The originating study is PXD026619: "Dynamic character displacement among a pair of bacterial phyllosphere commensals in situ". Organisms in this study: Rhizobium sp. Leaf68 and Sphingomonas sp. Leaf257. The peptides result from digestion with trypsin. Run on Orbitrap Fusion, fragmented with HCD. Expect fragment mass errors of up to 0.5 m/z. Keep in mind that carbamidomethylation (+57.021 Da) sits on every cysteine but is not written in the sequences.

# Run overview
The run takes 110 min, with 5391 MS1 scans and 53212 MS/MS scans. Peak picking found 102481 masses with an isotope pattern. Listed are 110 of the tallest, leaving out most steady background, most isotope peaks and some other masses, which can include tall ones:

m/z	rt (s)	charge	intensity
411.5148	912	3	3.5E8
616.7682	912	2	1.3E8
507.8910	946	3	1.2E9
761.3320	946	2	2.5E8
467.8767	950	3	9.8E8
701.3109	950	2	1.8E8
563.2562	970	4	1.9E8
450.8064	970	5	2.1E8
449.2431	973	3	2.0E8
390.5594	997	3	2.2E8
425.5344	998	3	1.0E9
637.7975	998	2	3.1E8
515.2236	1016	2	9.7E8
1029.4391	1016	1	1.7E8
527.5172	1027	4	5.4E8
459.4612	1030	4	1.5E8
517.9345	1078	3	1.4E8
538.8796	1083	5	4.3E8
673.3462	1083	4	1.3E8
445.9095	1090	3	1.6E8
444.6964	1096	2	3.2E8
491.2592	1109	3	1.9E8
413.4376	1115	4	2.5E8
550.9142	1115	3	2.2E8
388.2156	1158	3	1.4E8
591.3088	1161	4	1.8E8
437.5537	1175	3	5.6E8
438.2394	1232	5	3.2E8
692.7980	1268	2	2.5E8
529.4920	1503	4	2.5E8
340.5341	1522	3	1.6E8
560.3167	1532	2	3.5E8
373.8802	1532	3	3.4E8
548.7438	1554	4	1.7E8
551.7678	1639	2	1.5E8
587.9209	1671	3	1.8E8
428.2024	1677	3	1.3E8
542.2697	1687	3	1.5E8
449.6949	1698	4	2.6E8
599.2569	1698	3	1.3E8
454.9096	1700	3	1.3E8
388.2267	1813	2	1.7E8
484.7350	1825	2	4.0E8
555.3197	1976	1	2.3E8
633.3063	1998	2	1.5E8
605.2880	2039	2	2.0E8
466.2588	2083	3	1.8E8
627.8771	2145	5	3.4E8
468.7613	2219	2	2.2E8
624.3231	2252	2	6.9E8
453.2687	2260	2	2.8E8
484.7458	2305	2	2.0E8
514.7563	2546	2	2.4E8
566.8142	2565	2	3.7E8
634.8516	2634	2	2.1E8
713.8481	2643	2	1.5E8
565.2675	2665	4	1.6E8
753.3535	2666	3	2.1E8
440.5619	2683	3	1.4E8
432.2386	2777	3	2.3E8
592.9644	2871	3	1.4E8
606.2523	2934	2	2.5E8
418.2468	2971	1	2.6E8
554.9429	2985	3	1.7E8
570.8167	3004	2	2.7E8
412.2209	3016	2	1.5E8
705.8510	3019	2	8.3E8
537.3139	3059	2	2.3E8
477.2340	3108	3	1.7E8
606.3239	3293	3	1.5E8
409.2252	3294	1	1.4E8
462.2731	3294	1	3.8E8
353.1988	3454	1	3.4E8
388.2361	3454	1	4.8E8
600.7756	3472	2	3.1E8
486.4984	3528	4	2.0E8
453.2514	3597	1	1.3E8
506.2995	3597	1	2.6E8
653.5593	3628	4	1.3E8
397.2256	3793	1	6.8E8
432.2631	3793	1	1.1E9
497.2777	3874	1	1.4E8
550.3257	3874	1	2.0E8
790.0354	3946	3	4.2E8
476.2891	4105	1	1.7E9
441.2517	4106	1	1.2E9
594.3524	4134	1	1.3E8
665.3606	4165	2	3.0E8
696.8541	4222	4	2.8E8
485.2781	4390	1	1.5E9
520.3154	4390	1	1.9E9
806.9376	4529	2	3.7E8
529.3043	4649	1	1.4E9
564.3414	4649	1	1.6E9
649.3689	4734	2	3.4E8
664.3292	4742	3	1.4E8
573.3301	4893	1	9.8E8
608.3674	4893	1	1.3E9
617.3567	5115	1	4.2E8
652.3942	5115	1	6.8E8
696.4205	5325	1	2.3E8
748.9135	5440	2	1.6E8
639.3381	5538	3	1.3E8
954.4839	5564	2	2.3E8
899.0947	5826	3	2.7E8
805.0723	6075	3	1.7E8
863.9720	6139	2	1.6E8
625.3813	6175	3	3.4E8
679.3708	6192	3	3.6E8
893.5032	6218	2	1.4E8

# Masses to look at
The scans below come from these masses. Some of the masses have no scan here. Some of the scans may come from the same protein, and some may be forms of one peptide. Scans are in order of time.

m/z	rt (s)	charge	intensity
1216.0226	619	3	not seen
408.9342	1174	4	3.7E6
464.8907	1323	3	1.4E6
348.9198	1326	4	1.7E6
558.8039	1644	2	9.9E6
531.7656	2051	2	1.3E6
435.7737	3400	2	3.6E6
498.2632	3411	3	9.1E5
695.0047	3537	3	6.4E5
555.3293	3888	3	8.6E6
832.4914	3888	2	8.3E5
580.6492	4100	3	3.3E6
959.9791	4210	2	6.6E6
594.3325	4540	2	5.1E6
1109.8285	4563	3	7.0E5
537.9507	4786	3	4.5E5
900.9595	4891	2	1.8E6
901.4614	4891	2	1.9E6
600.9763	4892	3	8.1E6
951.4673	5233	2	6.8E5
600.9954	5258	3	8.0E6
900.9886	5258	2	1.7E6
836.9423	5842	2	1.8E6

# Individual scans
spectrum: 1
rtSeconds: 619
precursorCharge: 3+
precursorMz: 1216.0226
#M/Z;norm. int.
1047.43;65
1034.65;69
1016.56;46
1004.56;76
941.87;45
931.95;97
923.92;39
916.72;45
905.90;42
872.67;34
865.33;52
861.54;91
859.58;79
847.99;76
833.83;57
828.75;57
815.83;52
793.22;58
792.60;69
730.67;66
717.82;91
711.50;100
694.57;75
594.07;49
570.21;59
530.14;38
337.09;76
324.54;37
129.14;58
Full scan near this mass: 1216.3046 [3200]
Labelled peaks: nothing assigned
Interpretation: no reliable match

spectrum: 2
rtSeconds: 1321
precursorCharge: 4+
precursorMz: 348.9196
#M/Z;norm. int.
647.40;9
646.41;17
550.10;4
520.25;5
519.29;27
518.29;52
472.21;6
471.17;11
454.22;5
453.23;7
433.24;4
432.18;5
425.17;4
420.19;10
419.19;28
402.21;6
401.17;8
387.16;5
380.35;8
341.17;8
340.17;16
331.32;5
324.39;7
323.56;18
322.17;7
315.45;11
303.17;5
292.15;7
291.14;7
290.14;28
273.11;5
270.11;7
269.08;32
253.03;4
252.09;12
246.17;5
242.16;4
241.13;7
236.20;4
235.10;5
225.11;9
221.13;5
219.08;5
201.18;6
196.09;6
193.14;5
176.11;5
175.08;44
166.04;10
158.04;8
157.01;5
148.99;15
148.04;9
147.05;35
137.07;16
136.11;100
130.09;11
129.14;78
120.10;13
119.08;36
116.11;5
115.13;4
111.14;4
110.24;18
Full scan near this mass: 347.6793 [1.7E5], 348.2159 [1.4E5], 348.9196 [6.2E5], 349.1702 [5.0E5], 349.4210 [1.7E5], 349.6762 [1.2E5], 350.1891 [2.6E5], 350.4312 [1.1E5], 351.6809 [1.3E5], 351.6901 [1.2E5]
Labelled peaks: 136.11 = Imm-Y; 175.08 = y(1); 273.11 = y(2)-NH3; 290.14 = y(2); 323.56 = y(5) 2+; 380.35 = y(6) 2+; 419.19 = y(3); 420.19 = y(3) isotope; 432.18 = b(3); 518.29 = y(4); 646.41 = y(5); 647.40 = y(5) isotope
Interpretation: YMHSDIKVEDR (prob. 0.99)
Source protein: Excinuclease ABC subunit UvrB (uvrB, A0A7Y7QYT3, Sphingomonas sanguinis)

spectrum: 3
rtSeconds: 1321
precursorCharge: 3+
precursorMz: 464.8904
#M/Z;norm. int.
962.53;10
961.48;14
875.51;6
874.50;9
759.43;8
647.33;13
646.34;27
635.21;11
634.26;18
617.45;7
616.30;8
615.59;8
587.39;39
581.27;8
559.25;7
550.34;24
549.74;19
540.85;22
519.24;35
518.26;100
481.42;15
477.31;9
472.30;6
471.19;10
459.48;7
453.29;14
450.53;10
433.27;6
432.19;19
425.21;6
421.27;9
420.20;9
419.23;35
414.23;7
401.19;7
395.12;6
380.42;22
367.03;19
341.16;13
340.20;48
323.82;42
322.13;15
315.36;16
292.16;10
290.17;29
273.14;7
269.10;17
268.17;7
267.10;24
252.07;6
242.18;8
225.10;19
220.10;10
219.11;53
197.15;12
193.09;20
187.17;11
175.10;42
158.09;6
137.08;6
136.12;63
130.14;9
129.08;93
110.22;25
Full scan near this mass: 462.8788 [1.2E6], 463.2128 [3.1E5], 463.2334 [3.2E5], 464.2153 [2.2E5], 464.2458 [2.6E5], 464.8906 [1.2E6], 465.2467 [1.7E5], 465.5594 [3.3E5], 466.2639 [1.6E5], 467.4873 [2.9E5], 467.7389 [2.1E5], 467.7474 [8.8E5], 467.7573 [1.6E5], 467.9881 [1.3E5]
The same neutral mass as scan 2, in a different charge state and at about the same time. Shared peaks include scan 2's b(3), y(1), y(2), y(3), y(4), y(5), y(5) 2+ and y(6) 2+.
Labelled peaks: 110.22 = Imm-H; 136.12 = Imm-Y; 158.09 = y(1)-NH3; 175.10 = y(1); 267.10 = a(2); 273.14 = y(2)-NH3; 290.17 = y(2); 323.82 = y(5) 2+; 367.03 = y(9) 3+; 380.42 = y(6) 2+; 401.19 = y(3)-H2O; 414.23 = b(3)-H2O; 419.23 = y(3); 420.20 = y(3) isotope; 432.19 = b(3); 433.27 = b(3) isotope; 481.42 = y(8) 2+; 518.26 = y(4); 540.85 = y(9)-H2O 2+; 549.74 = y(9) 2+; 615.59 = y(10) 2+; 634.26 = b(5); 646.34 = y(5); 647.33 = y(5) isotope; 759.43 = y(6); 874.50 = y(7); 961.48 = y(8); 962.53 = y(8) isotope
Interpretation: YMHSDIKVEDR (prob. 0.99)
Source protein: Excinuclease ABC subunit UvrB (uvrB, A0A7Y7QYT3, Sphingomonas sanguinis)

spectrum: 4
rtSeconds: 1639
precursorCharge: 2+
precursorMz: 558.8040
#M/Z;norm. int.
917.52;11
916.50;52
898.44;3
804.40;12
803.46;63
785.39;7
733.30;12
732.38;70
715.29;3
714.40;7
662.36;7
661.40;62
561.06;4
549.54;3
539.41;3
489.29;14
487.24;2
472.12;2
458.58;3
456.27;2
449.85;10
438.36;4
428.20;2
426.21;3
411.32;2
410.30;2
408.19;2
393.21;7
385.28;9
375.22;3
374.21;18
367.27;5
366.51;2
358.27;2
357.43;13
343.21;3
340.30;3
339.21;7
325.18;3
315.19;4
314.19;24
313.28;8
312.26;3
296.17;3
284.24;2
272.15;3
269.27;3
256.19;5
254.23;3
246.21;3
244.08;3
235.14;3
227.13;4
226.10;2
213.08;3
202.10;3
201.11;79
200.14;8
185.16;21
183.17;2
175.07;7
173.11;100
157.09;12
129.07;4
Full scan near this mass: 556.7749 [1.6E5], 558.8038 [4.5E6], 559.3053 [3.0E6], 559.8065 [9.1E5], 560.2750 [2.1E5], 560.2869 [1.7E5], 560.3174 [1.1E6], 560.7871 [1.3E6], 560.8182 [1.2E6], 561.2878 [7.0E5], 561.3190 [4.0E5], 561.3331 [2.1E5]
Labelled peaks: 157.09 = y(1)-H2O; 173.11 = a(2); 175.07 = y(1); 183.17 = b(2)-H2O; 201.11 = b(2); 246.21 = y(2); 296.17 = b(3)-H2O; 314.19 = b(3); 367.27 = b(4)-H2O; 374.21 = y(3); 375.22 = y(3) isotope; 385.28 = b(4); 438.36 = b(5)-H2O; 449.85 = y(9)-H2O 2+; 456.27 = b(5); 489.29 = y(4); 539.41 = b(6)-H2O; 661.40 = y(6); 662.36 = y(6) isotope; 714.40 = y(7)-H2O; 732.38 = y(7); 733.30 = y(7) isotope; 785.39 = y(8)-H2O; 803.46 = y(8); 804.40 = y(8) isotope; 898.44 = y(9)-H2O; 916.50 = y(9); 917.52 = y(9) isotope
Interpretation: TVLAATADQAR (prob. 0.99)
Source protein: Excinuclease ABC subunit UvrB (uvrB, A0A7Y7QYT3, Sphingomonas sanguinis)

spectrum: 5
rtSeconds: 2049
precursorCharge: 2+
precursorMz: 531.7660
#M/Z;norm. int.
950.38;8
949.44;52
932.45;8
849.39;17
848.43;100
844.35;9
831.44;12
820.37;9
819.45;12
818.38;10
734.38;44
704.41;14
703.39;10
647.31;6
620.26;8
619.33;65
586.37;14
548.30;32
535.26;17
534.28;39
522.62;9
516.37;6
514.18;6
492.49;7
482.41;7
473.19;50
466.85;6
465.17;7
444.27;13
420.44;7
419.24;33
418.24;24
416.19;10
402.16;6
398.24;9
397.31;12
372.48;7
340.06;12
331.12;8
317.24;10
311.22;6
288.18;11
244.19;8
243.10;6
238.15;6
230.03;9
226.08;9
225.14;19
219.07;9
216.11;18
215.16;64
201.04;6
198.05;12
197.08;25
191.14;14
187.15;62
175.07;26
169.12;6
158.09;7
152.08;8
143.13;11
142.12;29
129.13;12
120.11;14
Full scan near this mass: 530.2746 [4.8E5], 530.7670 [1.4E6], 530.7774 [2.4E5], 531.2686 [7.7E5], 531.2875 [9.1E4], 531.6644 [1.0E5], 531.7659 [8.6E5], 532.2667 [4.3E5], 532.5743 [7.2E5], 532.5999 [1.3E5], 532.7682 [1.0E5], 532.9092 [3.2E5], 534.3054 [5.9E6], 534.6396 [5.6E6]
Labelled peaks: 158.09 = y(1)-NH3; 175.07 = y(1); 187.15 = a(2); 197.08 = b(2)-H2O; 215.16 = b(2); 288.18 = y(2); 311.22 = b(3)-H2O; 402.16 = y(3)-NH3; 419.24 = y(3); 444.27 = b(4); 522.62 = prec-H2O 2+; 548.30 = y(4); 619.33 = y(5); 620.26 = y(5) isotope; 734.38 = y(6); 848.43 = y(7); 849.39 = y(7) isotope; 932.45 = y(8)-NH3; 949.44 = y(8); 950.38 = y(8) isotope
Interpretation: ITNDAEMLR (prob. 0.99)
Source protein: Excinuclease ABC subunit UvrB (uvrB, A0A7Y7QYT3, Sphingomonas sanguinis)

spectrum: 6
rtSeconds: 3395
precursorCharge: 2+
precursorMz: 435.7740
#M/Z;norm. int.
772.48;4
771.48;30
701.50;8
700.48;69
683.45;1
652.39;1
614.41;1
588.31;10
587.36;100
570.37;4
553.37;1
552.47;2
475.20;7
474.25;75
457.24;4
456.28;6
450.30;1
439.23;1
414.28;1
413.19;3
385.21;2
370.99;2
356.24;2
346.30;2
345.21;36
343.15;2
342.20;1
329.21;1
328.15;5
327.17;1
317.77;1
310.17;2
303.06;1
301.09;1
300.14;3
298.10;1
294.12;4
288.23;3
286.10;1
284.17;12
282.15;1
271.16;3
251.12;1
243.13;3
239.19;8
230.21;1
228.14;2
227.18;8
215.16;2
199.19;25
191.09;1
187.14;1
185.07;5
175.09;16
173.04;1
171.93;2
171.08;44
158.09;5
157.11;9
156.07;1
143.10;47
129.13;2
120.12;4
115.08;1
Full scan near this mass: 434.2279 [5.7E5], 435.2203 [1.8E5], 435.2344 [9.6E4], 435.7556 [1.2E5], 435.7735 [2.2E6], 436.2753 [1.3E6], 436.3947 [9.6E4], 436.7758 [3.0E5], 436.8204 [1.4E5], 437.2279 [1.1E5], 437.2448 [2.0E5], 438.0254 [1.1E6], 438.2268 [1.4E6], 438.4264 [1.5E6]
Labelled peaks: 143.10 = a(2); 157.11 = y(1)-H2O; 171.08 = b(2); 175.09 = y(1); 271.16 = y(2)-NH3; 284.17 = b(3); 288.23 = y(2); 294.12 = y(5) 2+; 328.15 = y(3)-NH3; 345.21 = y(3); 456.28 = y(4)-H2O; 474.25 = y(4); 475.20 = y(4) isotope; 570.37 = y(5)-NH3; 587.36 = y(5); 588.31 = y(5) isotope; 700.48 = y(6); 701.50 = y(6) isotope; 771.48 = y(7); 772.48 = y(7) isotope
Interpretation: VAIIEGLR (prob. 0.99)
Source protein: Excinuclease ABC subunit UvrB (uvrB, A0A7Y7QYT3, Sphingomonas sanguinis)

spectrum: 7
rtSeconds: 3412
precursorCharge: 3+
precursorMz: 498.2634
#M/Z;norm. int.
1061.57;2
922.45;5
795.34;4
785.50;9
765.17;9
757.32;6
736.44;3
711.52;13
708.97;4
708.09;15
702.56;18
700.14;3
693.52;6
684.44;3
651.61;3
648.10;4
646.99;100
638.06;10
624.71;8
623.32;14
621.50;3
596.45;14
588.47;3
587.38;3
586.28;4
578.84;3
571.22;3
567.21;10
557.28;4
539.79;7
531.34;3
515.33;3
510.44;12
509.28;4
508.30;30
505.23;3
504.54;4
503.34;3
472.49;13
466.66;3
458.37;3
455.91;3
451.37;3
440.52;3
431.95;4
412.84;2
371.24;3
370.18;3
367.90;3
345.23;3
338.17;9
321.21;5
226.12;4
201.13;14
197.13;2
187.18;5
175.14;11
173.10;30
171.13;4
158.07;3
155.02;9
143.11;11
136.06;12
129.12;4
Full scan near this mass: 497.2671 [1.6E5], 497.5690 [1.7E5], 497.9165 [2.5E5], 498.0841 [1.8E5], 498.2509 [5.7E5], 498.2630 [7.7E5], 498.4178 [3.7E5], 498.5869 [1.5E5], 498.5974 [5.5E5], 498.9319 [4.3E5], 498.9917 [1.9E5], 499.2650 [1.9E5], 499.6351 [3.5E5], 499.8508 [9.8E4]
Labelled peaks: 136.06 = Imm-Y; 158.07 = y(1)-NH3; 173.10 = a(2); 175.14 = y(1); 201.13 = b(2); 226.12 = y(3) 2+; 321.21 = y(2)-NH3; 338.17 = y(2); 451.37 = y(3); 508.30 = y(4); 509.28 = y(4) isotope; 539.79 = y(9) 2+; 596.45 = y(10) 2+; 623.32 = y(5); 638.06 = y(11)-H2O 2+; 646.99 = y(11) 2+; 702.56 = y(12)-H2O 2+; 711.52 = y(12) 2+; 736.44 = y(6); 757.32 = b(7); 922.45 = y(8); 1061.57 = y(9)-NH3
Interpretation: AETIRGELDGLYR (prob. 0.99)
Source protein: Excinuclease ABC subunit UvrB (uvrB, A0A7Y7QYT3, Sphingomonas sanguinis)

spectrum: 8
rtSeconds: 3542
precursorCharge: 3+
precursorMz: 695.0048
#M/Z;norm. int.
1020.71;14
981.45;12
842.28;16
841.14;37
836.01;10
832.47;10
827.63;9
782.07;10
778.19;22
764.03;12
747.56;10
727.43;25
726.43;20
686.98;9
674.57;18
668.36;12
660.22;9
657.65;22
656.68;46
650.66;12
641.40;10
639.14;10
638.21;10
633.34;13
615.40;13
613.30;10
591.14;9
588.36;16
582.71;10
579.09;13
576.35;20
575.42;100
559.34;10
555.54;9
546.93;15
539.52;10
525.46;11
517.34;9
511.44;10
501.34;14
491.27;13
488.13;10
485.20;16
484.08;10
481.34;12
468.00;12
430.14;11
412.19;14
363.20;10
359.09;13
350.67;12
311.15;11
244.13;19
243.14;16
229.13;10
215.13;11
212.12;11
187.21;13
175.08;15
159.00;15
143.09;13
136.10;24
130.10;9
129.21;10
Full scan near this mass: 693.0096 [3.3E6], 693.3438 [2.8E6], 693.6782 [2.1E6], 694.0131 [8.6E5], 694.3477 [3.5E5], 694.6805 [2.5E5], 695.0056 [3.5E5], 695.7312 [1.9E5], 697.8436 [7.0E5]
Labelled peaks: 136.10 = Imm-Y; 159.00 = a(2); 175.08 = y(1); 187.21 = b(2); 244.13 = b(3); 359.09 = b(4) or y(3); 412.19 = b(5)-H2O; 430.14 = b(5); 468.00 = b(9) 2+; 575.42 = y(10) 2+; 633.34 = y(5)-NH3 or y(17) 3+; 656.68 = y(11) 2+; 778.19 = y(13) 2+; 827.63 = y(14) 2+; 981.45 = y(8)
Interpretation: ADGDAVEIYPADSEYKALR (prob. 0.99)
Source protein: Excinuclease ABC subunit UvrB (uvrB, A0A7Y7QYT3, Sphingomonas sanguinis)

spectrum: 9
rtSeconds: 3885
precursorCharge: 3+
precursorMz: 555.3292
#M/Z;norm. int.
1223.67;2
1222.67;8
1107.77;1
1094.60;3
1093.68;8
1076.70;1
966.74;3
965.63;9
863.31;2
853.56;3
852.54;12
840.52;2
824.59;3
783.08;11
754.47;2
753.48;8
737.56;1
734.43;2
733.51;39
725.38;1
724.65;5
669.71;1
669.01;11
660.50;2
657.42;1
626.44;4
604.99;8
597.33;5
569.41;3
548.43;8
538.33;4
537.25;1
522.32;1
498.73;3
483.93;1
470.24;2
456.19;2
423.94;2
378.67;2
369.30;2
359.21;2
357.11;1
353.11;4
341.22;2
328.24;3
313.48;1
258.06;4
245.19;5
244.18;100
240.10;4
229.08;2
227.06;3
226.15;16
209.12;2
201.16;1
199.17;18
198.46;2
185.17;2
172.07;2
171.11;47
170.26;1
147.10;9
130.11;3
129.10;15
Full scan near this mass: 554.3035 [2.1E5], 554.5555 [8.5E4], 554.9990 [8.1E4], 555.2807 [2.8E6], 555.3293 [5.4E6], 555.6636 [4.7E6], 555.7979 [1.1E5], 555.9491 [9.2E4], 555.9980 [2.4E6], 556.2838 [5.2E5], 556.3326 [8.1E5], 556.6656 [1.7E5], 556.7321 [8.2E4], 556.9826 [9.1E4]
Labelled peaks: 129.10 = y(1)-H2O; 147.10 = y(1); 171.11 = a(2); 199.17 = b(2); 226.15 = y(2)-H2O; 244.18 = y(2); 328.24 = b(3); 341.22 = y(3)-H2O; 359.21 = y(3); 456.19 = b(4); 498.73 = y(9) 2+; 548.43 = y(10) 2+; 569.41 = b(5); 604.99 = y(11) 2+; 669.01 = y(12) 2+; 724.65 = y(13)-H2O 2+; 733.51 = y(13) 2+; 783.08 = y(14) 2+; 824.59 = b(7); 840.52 = y(8)
Interpretation: VVEQIVRPTGLLDPK (prob. 0.99)
Source protein: Excinuclease ABC subunit UvrB (uvrB, A0A7Y7QYT3, Sphingomonas sanguinis)

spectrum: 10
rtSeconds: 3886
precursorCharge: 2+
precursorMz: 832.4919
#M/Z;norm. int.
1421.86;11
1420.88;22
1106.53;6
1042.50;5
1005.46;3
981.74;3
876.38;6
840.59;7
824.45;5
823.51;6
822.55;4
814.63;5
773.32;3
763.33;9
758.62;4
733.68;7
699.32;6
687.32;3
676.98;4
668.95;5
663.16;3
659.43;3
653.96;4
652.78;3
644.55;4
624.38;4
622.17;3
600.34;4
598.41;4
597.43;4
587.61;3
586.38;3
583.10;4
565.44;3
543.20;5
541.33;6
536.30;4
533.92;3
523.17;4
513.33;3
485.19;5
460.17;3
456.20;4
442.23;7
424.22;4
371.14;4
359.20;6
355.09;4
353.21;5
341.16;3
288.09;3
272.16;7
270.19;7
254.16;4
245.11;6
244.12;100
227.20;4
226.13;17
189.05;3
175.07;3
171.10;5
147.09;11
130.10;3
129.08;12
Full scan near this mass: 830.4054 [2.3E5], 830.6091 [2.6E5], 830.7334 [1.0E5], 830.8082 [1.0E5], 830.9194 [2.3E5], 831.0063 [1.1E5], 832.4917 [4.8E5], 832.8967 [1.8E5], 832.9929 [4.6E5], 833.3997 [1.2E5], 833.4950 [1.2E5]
Same neutral mass as scan 9, at another charge and at about the same time. Recurring here: scan 9's b(4), y(1), y(2), y(3), y(8) and y(12) 2+.
Labelled peaks: 129.08 = y(1)-H2O; 147.09 = y(1); 171.10 = a(2); 226.13 = y(2)-H2O; 244.12 = y(2); 341.16 = y(3)-H2O; 359.20 = y(3); 456.20 = b(4); 541.33 = a(5); 624.38 = y(6)-H2O; 668.95 = y(12) 2+; 822.55 = y(8)-H2O; 840.59 = y(8); 1420.88 = b(13); 1421.86 = b(13) isotope
Interpretation: VVEQIVRPTGLLDPK (prob. 0.99)
Source protein: Excinuclease ABC subunit UvrB (uvrB, A0A7Y7QYT3, Sphingomonas sanguinis)

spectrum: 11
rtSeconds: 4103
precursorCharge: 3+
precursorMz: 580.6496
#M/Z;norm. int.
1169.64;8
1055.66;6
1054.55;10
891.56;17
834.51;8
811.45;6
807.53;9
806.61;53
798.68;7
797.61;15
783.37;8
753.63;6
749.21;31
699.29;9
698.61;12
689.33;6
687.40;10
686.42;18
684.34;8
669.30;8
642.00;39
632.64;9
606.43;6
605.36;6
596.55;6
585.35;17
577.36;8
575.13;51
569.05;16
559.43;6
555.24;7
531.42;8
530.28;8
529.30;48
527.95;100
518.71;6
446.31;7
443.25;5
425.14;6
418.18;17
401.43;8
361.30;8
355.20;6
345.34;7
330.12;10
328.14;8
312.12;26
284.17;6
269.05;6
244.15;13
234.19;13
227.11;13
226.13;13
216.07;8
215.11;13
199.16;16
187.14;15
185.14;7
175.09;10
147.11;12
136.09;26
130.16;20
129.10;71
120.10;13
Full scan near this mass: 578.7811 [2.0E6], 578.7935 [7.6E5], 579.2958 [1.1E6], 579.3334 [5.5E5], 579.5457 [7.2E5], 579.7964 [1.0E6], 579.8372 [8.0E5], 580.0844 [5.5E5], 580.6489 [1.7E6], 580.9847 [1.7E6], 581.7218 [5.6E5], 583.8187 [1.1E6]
Labelled peaks: 120.10 = Imm-F; 129.10 = y(1)-H2O; 136.09 = Imm-Y; 147.11 = y(1); 226.13 = b(2)-H2O; 227.11 = b(2)-NH3; 234.19 = y(2); 244.15 = b(2); 328.14 = b(3)-NH3; 345.34 = b(3); 418.18 = y(4); 425.14 = b(7) 2+; 446.31 = y(8) 2+; 527.95 = y(9) 2+; 531.42 = y(5); 585.35 = y(10) 2+; 605.36 = b(10) 2+; 642.00 = y(11) 2+; 669.30 = b(6)-NH3 or y(6)-H2O; 686.42 = b(6); 687.40 = y(6); 698.61 = y(12) 2+; 749.21 = y(13) 2+; 797.61 = b(14) 2+ or y(14)-H2O 2+; 806.61 = y(14) 2+; 834.51 = y(7); 891.56 = y(8); 1054.55 = y(9); 1055.66 = y(9) isotope; 1169.64 = y(10)
Interpretation: KDTLIDYGFRLPSSK (prob. 0.99)
Source protein: Excinuclease ABC subunit UvrB (uvrB, A0A7Y7QYT3, Sphingomonas sanguinis)

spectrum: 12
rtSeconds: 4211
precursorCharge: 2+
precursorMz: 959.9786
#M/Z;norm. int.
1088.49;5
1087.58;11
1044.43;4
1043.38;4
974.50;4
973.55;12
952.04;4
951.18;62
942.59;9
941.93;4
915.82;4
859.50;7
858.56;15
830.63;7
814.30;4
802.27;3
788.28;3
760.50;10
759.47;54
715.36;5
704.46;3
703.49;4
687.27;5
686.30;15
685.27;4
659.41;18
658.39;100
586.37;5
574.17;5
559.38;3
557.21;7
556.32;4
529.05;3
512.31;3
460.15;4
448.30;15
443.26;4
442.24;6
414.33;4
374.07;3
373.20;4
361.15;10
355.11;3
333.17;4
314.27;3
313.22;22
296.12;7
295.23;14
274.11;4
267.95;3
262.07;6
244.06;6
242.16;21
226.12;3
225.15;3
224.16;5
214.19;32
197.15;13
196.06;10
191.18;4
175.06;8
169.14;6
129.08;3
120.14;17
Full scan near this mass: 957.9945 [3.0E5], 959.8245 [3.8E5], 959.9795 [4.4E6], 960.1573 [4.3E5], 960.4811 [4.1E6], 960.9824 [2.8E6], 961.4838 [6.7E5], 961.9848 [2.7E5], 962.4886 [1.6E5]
Labelled peaks: 120.14 = Imm-F; 175.06 = y(1); 214.19 = a(2); 224.16 = b(2)-H2O; 242.16 = b(2); 274.11 = y(2); 295.23 = b(3)-H2O; 313.22 = b(3); 361.15 = y(3); 442.24 = b(4)-H2O; 448.30 = y(4); 460.15 = b(4); 556.32 = b(5)-H2O; 557.21 = b(5)-NH3; 574.17 = b(5); 658.39 = y(6); 659.41 = y(6) isotope; 685.27 = b(6)-H2O; 686.30 = b(6)-NH3; 687.27 = b(6)-NH3 isotope; 703.49 = b(6); 759.47 = y(7); 760.50 = y(7) isotope; 814.30 = b(7)-H2O; 858.56 = y(8); 859.50 = y(8) isotope; 951.18 = prec-H2O 2+; 973.55 = y(9); 974.50 = y(9) isotope; 1043.38 = b(9)-H2O; 1044.43 = b(9)-NH3; 1087.58 = y(10); 1088.49 = y(10) isotope
Interpretation: QIAFNEENDVTPLSSVR (prob. 0.99)
Source protein: Excinuclease ABC subunit UvrB (uvrB, A0A7Y7QYT3, Sphingomonas sanguinis)

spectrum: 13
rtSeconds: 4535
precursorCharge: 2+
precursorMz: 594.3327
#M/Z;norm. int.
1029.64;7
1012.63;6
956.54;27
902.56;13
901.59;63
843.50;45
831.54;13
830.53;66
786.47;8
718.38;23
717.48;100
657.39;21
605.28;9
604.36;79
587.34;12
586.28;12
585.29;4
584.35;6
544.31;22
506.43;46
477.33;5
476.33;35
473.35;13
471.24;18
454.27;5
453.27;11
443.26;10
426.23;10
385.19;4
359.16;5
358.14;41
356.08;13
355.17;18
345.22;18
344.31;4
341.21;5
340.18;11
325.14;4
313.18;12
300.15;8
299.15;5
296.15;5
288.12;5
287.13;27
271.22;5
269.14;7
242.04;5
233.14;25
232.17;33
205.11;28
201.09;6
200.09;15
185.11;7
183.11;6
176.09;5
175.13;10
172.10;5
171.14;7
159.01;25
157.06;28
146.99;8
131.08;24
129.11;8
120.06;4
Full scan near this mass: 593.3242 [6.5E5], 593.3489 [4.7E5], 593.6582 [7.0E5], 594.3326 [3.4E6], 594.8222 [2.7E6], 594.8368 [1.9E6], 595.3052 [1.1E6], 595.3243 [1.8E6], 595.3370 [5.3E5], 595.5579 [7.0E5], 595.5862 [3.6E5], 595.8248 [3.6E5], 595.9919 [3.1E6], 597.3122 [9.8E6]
Labelled peaks: 131.08 = a(2); 157.06 = y(1)-H2O; 159.01 = b(2); 175.13 = y(1); 232.17 = y(2); 269.14 = b(3)-H2O; 287.13 = b(3); 340.18 = b(4)-H2O; 345.22 = y(3); 358.14 = b(4); 359.16 = b(4) isotope; 443.26 = a(5); 453.27 = b(5)-H2O; 471.24 = b(5); 476.33 = y(4); 477.33 = y(4) isotope; 584.35 = b(6); 604.36 = y(5); 605.28 = y(5) isotope; 717.48 = y(6); 718.38 = y(6) isotope; 830.53 = y(7); 831.54 = y(7) isotope; 843.50 = b(8); 901.59 = y(8); 902.56 = y(8) isotope; 956.54 = b(9); 1012.63 = y(9)-NH3; 1029.64 = y(9)
Interpretation: SAQALIQMIGR (prob. 0.99)
Source protein: Excinuclease ABC subunit UvrB (uvrB, A0A7Y7QYT3, Sphingomonas sanguinis)

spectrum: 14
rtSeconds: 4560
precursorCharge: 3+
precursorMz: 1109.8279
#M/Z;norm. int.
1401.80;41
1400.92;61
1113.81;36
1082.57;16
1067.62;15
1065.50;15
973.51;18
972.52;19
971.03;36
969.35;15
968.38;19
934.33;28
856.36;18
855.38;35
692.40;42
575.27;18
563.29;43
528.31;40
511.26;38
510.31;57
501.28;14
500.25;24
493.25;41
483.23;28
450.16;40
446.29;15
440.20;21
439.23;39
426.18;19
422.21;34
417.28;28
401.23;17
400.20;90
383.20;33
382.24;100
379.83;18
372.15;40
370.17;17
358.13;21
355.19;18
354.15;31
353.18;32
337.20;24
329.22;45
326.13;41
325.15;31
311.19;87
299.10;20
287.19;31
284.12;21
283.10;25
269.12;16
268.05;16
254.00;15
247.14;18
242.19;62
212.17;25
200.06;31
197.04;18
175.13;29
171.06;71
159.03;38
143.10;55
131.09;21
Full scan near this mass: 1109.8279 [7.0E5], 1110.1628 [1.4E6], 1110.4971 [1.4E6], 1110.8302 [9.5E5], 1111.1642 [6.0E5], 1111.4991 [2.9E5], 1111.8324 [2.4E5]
Labelled peaks: 143.10 = a(2); 171.06 = b(2); 175.13 = y(1); 242.19 = b(3); 311.19 = b(4)-H2O; 329.22 = b(4); 382.24 = b(5)-H2O; 383.20 = b(5)-H2O isotope; 400.20 = b(5); 401.23 = b(5) isotope; 450.16 = y(3); 510.31 = b(6)-H2O; 528.31 = b(6); 563.29 = y(4); 692.40 = y(5); 855.38 = y(6); 856.36 = y(6) isotope; 934.33 = y(23) 3+; 968.38 = y(7); 969.35 = y(7) isotope; 1082.57 = y(8); 1113.81 = y(18) 2+; 1400.92 = y(23) 2+
Interpretation: GLASAQPYGQEPSVHSEAFCENLYELCDR (prob. 0.99)
Source protein: Excinuclease ABC subunit UvrB (uvrB, A0A7Y7QYT3, Sphingomonas sanguinis)

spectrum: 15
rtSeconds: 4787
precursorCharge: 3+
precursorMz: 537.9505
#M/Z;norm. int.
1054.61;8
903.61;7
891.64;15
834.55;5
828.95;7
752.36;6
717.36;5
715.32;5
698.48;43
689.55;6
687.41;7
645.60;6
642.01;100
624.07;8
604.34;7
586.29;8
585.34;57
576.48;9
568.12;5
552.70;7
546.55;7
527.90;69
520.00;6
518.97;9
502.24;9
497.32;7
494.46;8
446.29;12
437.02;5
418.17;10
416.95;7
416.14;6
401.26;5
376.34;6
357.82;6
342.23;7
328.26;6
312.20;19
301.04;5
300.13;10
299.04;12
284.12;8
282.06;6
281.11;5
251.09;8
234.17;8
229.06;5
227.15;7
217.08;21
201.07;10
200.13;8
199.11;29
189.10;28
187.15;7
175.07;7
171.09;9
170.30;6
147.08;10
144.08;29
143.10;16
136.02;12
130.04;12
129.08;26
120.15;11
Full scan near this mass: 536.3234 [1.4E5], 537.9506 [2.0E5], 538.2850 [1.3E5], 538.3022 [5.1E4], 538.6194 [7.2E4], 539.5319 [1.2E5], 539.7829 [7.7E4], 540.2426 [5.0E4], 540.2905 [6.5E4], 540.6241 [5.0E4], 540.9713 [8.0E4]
Against scan 11, this peptide measures about 128.10 Da lighter. Recurring here: scan 11's y(7), y(8), y(8) 2+, y(9), y(9) 2+, y(10) 2+, y(11) 2+ and y(12) 2+. Shifted by that mass: that scan's b(3) to 217.08 (b(2) here).
Labelled peaks: 120.15 = Imm-F; 129.08 = y(1)-H2O; 136.02 = Imm-Y; 147.08 = y(1); 189.10 = a(2); 199.11 = b(2)-H2O; 217.08 = b(2); 234.17 = y(2); 312.20 = b(3)-H2O; 401.26 = y(4)-NH3; 418.17 = y(4); 446.29 = y(8) 2+; 518.97 = y(9)-H2O 2+; 527.90 = y(9) 2+; 576.48 = y(10)-H2O 2+; 585.34 = y(10) 2+; 642.01 = y(11) 2+; 687.41 = y(6); 698.48 = y(12) 2+; 834.55 = y(7); 891.64 = y(8); 1054.61 = y(9)
Interpretation: DTLIDYGFRLPSSK (prob. 0.99)
Source protein: Excinuclease ABC subunit UvrB (uvrB, A0A7Y7QYT3, Sphingomonas sanguinis)

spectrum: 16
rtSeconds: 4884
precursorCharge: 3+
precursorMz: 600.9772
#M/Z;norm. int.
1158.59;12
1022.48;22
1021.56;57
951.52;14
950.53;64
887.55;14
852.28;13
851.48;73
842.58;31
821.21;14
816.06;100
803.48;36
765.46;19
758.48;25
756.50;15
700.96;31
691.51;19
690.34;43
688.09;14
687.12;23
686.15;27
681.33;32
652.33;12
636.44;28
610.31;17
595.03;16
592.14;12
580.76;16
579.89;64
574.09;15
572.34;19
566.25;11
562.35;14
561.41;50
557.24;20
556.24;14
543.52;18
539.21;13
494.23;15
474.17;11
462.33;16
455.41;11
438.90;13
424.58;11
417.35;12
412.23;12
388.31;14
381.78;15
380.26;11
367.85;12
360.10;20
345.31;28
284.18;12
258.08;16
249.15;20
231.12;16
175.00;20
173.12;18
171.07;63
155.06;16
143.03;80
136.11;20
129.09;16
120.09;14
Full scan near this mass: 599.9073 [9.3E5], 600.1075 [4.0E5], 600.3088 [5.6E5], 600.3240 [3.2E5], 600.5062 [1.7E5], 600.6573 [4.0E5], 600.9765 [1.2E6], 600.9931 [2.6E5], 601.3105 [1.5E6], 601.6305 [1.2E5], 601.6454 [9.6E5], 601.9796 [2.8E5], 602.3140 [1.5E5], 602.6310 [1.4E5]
Labelled peaks: 120.09 = Imm-F; 143.03 = a(2); 171.07 = b(2); 173.12 = y(3) 2+; 345.31 = y(3); 417.35 = b(8)-H2O 2+; 474.17 = y(4); 556.24 = b(10) 2+; 561.41 = y(5); 562.35 = y(5) isotope; 579.89 = y(10) 2+; 595.03 = prec-H2O 3+; 636.44 = y(11) 2+; 690.34 = y(6); 691.51 = y(6) isotope; 700.96 = y(12) 2+; 765.46 = y(13) 2+; 803.48 = y(7); 816.06 = y(14) 2+; 842.58 = y(15)-H2O 2+; 851.48 = b(8) or y(15) 2+; 950.53 = y(8); 951.52 = y(8) isotope; 1021.56 = y(9); 1022.48 = y(9) isotope; 1158.59 = y(10)
Interpretation: VATEELHAFLESEGIR (prob. 0.99)
Source protein: Excinuclease ABC subunit UvrB (uvrB, A0A7Y7QYT3, Sphingomonas sanguinis)

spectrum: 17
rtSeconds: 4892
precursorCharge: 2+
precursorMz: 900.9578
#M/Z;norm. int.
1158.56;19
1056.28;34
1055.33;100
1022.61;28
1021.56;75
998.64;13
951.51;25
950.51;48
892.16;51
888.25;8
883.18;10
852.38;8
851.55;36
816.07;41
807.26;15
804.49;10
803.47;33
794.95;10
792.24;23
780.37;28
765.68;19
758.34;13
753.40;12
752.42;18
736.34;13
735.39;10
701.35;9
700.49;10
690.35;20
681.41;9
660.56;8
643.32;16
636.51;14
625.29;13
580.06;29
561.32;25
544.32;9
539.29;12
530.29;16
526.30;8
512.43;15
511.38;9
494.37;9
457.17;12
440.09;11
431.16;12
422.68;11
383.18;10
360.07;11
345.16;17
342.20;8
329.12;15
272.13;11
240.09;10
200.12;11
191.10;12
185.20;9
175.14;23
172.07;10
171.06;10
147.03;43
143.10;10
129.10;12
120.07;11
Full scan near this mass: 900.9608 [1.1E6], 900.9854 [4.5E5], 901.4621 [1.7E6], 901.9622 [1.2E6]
Same neutral mass as scan 16, at another charge and at about the same time. Shared peaks include that scan's y(7), y(8), y(9), y(10), y(10) 2+, y(11) 2+, y(13) 2+ and y(14) 2+.
Labelled peaks: 120.07 = Imm-F; 143.10 = a(2); 171.06 = b(2); 175.14 = y(1); 272.13 = b(3); 345.16 = y(3); 383.18 = b(4)-H2O; 511.38 = y(9) 2+; 530.29 = b(5); 544.32 = y(5)-NH3; 561.32 = y(5); 580.06 = y(10) 2+; 625.29 = b(6)-H2O; 636.51 = y(11) 2+; 643.32 = b(6); 690.35 = y(6); 752.42 = a(7); 765.68 = y(13) 2+; 780.37 = b(7); 803.47 = y(7); 804.49 = y(7) isotope; 816.07 = y(14) 2+; 851.55 = y(15) 2+ or b(8); 892.16 = prec-H2O 2+; 950.51 = y(8); 951.51 = y(8) isotope; 998.64 = b(9); 1021.56 = y(9); 1022.61 = y(9) isotope; 1158.56 = y(10)
Interpretation: VATEELHAFLESEGIR (prob. 0.99)
Source protein: Excinuclease ABC subunit UvrB (uvrB, A0A7Y7QYT3, Sphingomonas sanguinis)

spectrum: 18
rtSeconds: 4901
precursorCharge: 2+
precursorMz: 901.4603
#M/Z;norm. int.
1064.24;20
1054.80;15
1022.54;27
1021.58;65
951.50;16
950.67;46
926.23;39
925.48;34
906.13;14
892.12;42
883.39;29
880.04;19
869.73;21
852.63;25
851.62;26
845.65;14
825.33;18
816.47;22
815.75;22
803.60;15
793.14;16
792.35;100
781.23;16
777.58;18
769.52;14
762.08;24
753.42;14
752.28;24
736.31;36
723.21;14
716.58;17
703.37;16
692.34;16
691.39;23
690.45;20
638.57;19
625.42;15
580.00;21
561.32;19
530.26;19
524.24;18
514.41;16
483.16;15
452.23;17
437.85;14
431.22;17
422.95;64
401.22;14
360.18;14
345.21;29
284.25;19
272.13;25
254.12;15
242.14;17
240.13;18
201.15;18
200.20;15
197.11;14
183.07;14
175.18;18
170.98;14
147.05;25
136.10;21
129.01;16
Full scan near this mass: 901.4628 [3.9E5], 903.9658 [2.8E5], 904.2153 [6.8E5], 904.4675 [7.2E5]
Labelled peaks: 170.98 = b(2); 175.18 = y(1); 254.12 = b(3)-H2O; 272.13 = b(3); 345.21 = y(3); 401.22 = b(4); 530.26 = b(5); 561.32 = y(5); 580.00 = y(10) 2+; 625.42 = b(6)-H2O; 690.45 = y(6); 803.60 = y(7); 851.62 = b(8) or y(15) 2+; 892.12 = prec-H2O 2+; 950.67 = y(8); 951.50 = y(8) isotope; 1021.58 = y(9); 1022.54 = y(9) isotope
Interpretation: VATEELHAFLESEGIR selected as M+1 (prob. 0.99)
Source protein: Excinuclease ABC subunit UvrB (uvrB, A0A7Y7QYT3, Sphingomonas sanguinis)

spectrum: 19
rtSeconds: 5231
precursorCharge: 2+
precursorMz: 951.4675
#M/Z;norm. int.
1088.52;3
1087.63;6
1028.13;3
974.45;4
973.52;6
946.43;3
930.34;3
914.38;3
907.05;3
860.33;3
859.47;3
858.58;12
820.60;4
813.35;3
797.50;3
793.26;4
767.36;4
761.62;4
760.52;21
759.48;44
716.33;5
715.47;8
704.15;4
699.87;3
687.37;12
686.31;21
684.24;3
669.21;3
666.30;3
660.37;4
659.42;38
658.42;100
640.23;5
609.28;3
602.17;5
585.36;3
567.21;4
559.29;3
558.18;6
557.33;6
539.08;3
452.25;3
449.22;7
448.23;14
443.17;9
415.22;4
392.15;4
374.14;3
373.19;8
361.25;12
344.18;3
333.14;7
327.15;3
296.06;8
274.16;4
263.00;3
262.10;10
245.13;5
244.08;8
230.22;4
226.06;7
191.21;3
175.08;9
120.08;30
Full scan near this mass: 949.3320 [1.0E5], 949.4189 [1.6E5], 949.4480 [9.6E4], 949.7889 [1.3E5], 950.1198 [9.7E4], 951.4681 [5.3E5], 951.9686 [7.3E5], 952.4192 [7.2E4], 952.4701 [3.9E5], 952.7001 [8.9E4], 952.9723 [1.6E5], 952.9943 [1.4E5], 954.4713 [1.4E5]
Compared with scan 12, the neutral mass is about 17.02 Da lighter. Shared peaks include scan 12's y(2), y(3), y(4), y(6), y(7), y(8), y(9) and y(10). Shifted by that mass: scan 12's b(3) to 296.06, b(4) to 443.17, b(5) to 557.33, b(6) to 686.31.
Labelled peaks: 120.08 = Imm-F; 175.08 = y(1); 274.16 = y(2); 296.06 = b(3); 344.18 = y(3)-NH3; 361.25 = y(3); 415.22 = a(4); 443.17 = b(4); 448.23 = y(4); 557.33 = b(5); 658.42 = y(6); 659.42 = y(6) isotope; 669.21 = b(6)-NH3; 686.31 = b(6); 759.48 = y(7); 760.52 = y(7) isotope; 797.50 = b(7)-H2O; 858.58 = y(8); 859.47 = y(8) isotope; 973.52 = y(9); 974.45 = y(9) isotope; 1087.63 = y(10); 1088.52 = y(10) isotope
Interpretation: [-17.0265]-QIAFNEENDVTPLSSVR (prob. 0.99)
Source protein: Excinuclease ABC subunit UvrB (uvrB, A0A7Y7QYT3, Sphingomonas sanguinis)

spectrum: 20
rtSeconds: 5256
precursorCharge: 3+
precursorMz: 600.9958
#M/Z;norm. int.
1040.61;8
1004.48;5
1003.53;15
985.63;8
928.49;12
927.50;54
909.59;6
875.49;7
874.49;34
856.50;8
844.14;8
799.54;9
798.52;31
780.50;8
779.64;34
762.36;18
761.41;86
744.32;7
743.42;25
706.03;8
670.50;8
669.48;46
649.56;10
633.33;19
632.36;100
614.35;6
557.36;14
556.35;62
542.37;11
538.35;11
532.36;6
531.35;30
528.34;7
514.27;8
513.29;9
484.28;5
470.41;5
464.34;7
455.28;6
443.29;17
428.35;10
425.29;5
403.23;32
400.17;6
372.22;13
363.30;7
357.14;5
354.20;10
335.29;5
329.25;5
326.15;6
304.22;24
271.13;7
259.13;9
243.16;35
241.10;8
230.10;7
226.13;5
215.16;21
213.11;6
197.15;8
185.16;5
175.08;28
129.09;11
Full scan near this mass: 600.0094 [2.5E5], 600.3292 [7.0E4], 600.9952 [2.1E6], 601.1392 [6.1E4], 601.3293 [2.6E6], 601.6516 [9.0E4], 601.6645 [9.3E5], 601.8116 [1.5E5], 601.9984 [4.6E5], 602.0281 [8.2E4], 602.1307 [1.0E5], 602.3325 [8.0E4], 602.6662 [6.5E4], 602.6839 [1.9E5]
Labelled peaks: 175.08 = y(1); 243.16 = a(3); 271.13 = b(3); 304.22 = y(2); 335.29 = b(7) 2+; 354.20 = b(4)-H2O; 372.22 = b(4); 403.23 = y(3); 425.29 = b(5)-H2O; 443.29 = b(5); 455.28 = b(9)-H2O 2+; 464.34 = b(9) 2+; 513.29 = y(4)-H2O; 528.34 = a(6); 531.35 = y(4); 532.36 = y(4) isotope; 538.35 = b(6)-H2O; 556.35 = b(6); 557.36 = b(6) isotope; 632.36 = y(5); 633.33 = y(5) isotope; 669.48 = b(7); 670.50 = b(7) isotope; 743.42 = y(6)-H2O; 744.32 = y(6)-H2O isotope; 761.41 = y(6); 762.36 = y(6) isotope; 798.52 = b(8); 799.54 = b(8) isotope; 856.50 = y(7)-H2O; 874.49 = y(7); 875.49 = y(7) isotope; 909.59 = b(9)-H2O; 927.50 = b(9); 928.49 = b(9) isotope; 1003.53 = y(8); 1004.48 = y(8) isotope; 1040.61 = b(10)
Interpretation: KAATAILEELETQVER (prob. 0.99)
Source protein: Excinuclease ABC subunit UvrB (uvrB, A0A7Y7QYT3, Sphingomonas sanguinis)

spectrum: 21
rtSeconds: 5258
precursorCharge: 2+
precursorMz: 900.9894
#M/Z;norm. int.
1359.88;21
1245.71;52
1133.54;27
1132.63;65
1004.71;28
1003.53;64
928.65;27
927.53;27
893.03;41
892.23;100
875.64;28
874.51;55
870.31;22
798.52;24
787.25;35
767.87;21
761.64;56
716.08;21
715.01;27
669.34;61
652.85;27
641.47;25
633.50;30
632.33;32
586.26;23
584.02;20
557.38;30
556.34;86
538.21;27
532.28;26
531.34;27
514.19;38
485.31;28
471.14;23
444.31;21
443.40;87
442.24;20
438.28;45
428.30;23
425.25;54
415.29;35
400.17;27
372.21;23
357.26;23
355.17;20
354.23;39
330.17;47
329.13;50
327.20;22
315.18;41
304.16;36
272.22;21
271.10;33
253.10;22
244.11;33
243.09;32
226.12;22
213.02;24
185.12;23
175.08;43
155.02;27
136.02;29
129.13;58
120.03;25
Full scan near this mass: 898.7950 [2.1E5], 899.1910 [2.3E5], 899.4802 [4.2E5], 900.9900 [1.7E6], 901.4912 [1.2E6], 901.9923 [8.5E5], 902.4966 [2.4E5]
The same neutral mass as scan 20, in a different charge state and at about the same time. The peaks in common include scan 20's b(9), y(1), y(2), y(4), y(5), y(6), y(7) and y(8).
Labelled peaks: 175.08 = y(1); 243.09 = a(3); 253.10 = b(3)-H2O; 271.10 = b(3); 304.16 = y(2); 354.23 = b(4)-H2O; 372.21 = b(4); 415.29 = a(5); 425.25 = b(5)-H2O; 443.40 = b(5); 444.31 = b(5) isotope; 531.34 = y(4); 538.21 = b(6)-H2O; 556.34 = b(6); 557.38 = b(6) isotope; 632.33 = y(5); 641.47 = a(7); 669.34 = b(7); 761.64 = y(6); 798.52 = b(8); 874.51 = y(7); 875.64 = y(7) isotope; 892.23 = prec-H2O 2+; 927.53 = b(9); 1003.53 = y(8); 1004.71 = y(8) isotope; 1132.63 = y(9); 1133.54 = y(9) isotope; 1245.71 = y(10)
Interpretation: KAATAILEELETQVER (prob. 0.99)
Source protein: Excinuclease ABC subunit UvrB (uvrB, A0A7Y7QYT3, Sphingomonas sanguinis)

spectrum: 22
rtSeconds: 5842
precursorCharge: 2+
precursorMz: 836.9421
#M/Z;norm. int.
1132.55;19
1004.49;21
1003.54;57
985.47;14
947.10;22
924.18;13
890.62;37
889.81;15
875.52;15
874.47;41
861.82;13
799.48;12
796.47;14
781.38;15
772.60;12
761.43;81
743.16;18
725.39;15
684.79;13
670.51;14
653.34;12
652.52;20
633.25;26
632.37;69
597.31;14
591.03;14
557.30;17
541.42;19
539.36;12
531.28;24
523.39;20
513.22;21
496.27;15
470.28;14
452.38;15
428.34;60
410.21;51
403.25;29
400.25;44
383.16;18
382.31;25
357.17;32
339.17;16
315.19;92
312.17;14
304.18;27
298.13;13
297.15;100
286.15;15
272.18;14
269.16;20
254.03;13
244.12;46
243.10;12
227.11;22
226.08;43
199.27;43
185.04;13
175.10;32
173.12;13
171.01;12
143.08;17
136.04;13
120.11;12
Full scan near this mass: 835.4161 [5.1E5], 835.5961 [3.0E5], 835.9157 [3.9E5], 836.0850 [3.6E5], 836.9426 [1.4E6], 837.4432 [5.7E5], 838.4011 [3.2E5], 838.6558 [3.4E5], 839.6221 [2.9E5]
Against scan 21, the neutral mass is about 128.09 Da lighter. Recurring here: that scan's y(1), y(2), y(4), y(5), y(6), y(7), y(8) and y(9). Moved by the same mass: scan 21's b(3) to 143.08 (b(2) here), b(4) to 244.12 (b(3) here), b(5) to 315.19 (b(4) here), b(6) to 428.34 (b(5) here), b(7) to 541.42 (b(6) here).
Labelled peaks: 143.08 = b(2); 175.10 = y(1); 226.08 = b(3)-H2O; 244.12 = b(3); 286.15 = y(2)-H2O; 297.15 = b(4)-H2O; 304.18 = y(2); 315.19 = b(4); 400.25 = a(5); 403.25 = y(3); 410.21 = b(5)-H2O; 428.34 = b(5); 523.39 = b(6)-H2O; 531.28 = y(4); 541.42 = b(6); 632.37 = y(5); 633.25 = y(5) isotope; 670.51 = b(7); 761.43 = y(6); 781.38 = b(8)-H2O; 799.48 = b(8); 874.47 = y(7); 875.52 = y(7) isotope; 985.47 = y(8)-H2O; 1003.54 = y(8); 1004.49 = y(8) isotope; 1132.55 = y(9)
Interpretation: AATAILEELETQVER (prob. 0.99)
Source protein: Excinuclease ABC subunit UvrB (uvrB, A0A7Y7QYT3, Sphingomonas sanguinis)

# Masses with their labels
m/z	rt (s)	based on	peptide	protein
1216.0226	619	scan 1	unlabelled	-
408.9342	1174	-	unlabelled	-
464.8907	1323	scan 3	YMHSDIKVEDR	uvrB
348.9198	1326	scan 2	YMHSDIKVEDR	uvrB
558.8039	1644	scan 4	TVLAATADQAR	uvrB
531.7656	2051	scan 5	ITNDAEMLR	uvrB
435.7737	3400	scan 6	VAIIEGLR	uvrB
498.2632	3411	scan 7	AETIRGELDGLYR	uvrB
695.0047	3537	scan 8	ADGDAVEIYPADSEYKALR	uvrB
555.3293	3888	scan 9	VVEQIVRPTGLLDPK	uvrB
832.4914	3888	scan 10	VVEQIVRPTGLLDPK	uvrB
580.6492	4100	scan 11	KDTLIDYGFRLPSSK	uvrB
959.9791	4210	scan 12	QIAFNEENDVTPLSSVR	uvrB
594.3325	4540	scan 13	SAQALIQMIGR	uvrB
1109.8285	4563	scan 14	GLASAQPYGQEPSVHSEAFCENLYELCDR	uvrB
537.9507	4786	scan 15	DTLIDYGFRLPSSK	uvrB
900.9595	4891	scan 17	VATEELHAFLESEGIR	uvrB
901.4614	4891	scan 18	VATEELHAFLESEGIR selected as M+1	uvrB
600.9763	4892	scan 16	VATEELHAFLESEGIR	uvrB
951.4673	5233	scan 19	[-17.0265]-QIAFNEENDVTPLSSVR	uvrB
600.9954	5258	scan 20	KAATAILEELETQVER	uvrB
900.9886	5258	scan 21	KAATAILEELETQVER	uvrB
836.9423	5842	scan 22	AATAILEELETQVER	uvrB

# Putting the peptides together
- Scans 2, 3, 4, 5, 6, 7, 8, 9, 10, 11, 12, 13, 14, 15, 16, 17, 18, 19, 20, 21 and 22: 15 peptides of Excinuclease ABC subunit UvrB (uvrB, A0A7Y7QYT3, Sphingomonas sanguinis). These scans cover residues 196-214, 248-274, 291-299, 359-373, 409-423, 458-473, 476-494, 532-542, 576-621 and 641-653 of its 658 residues.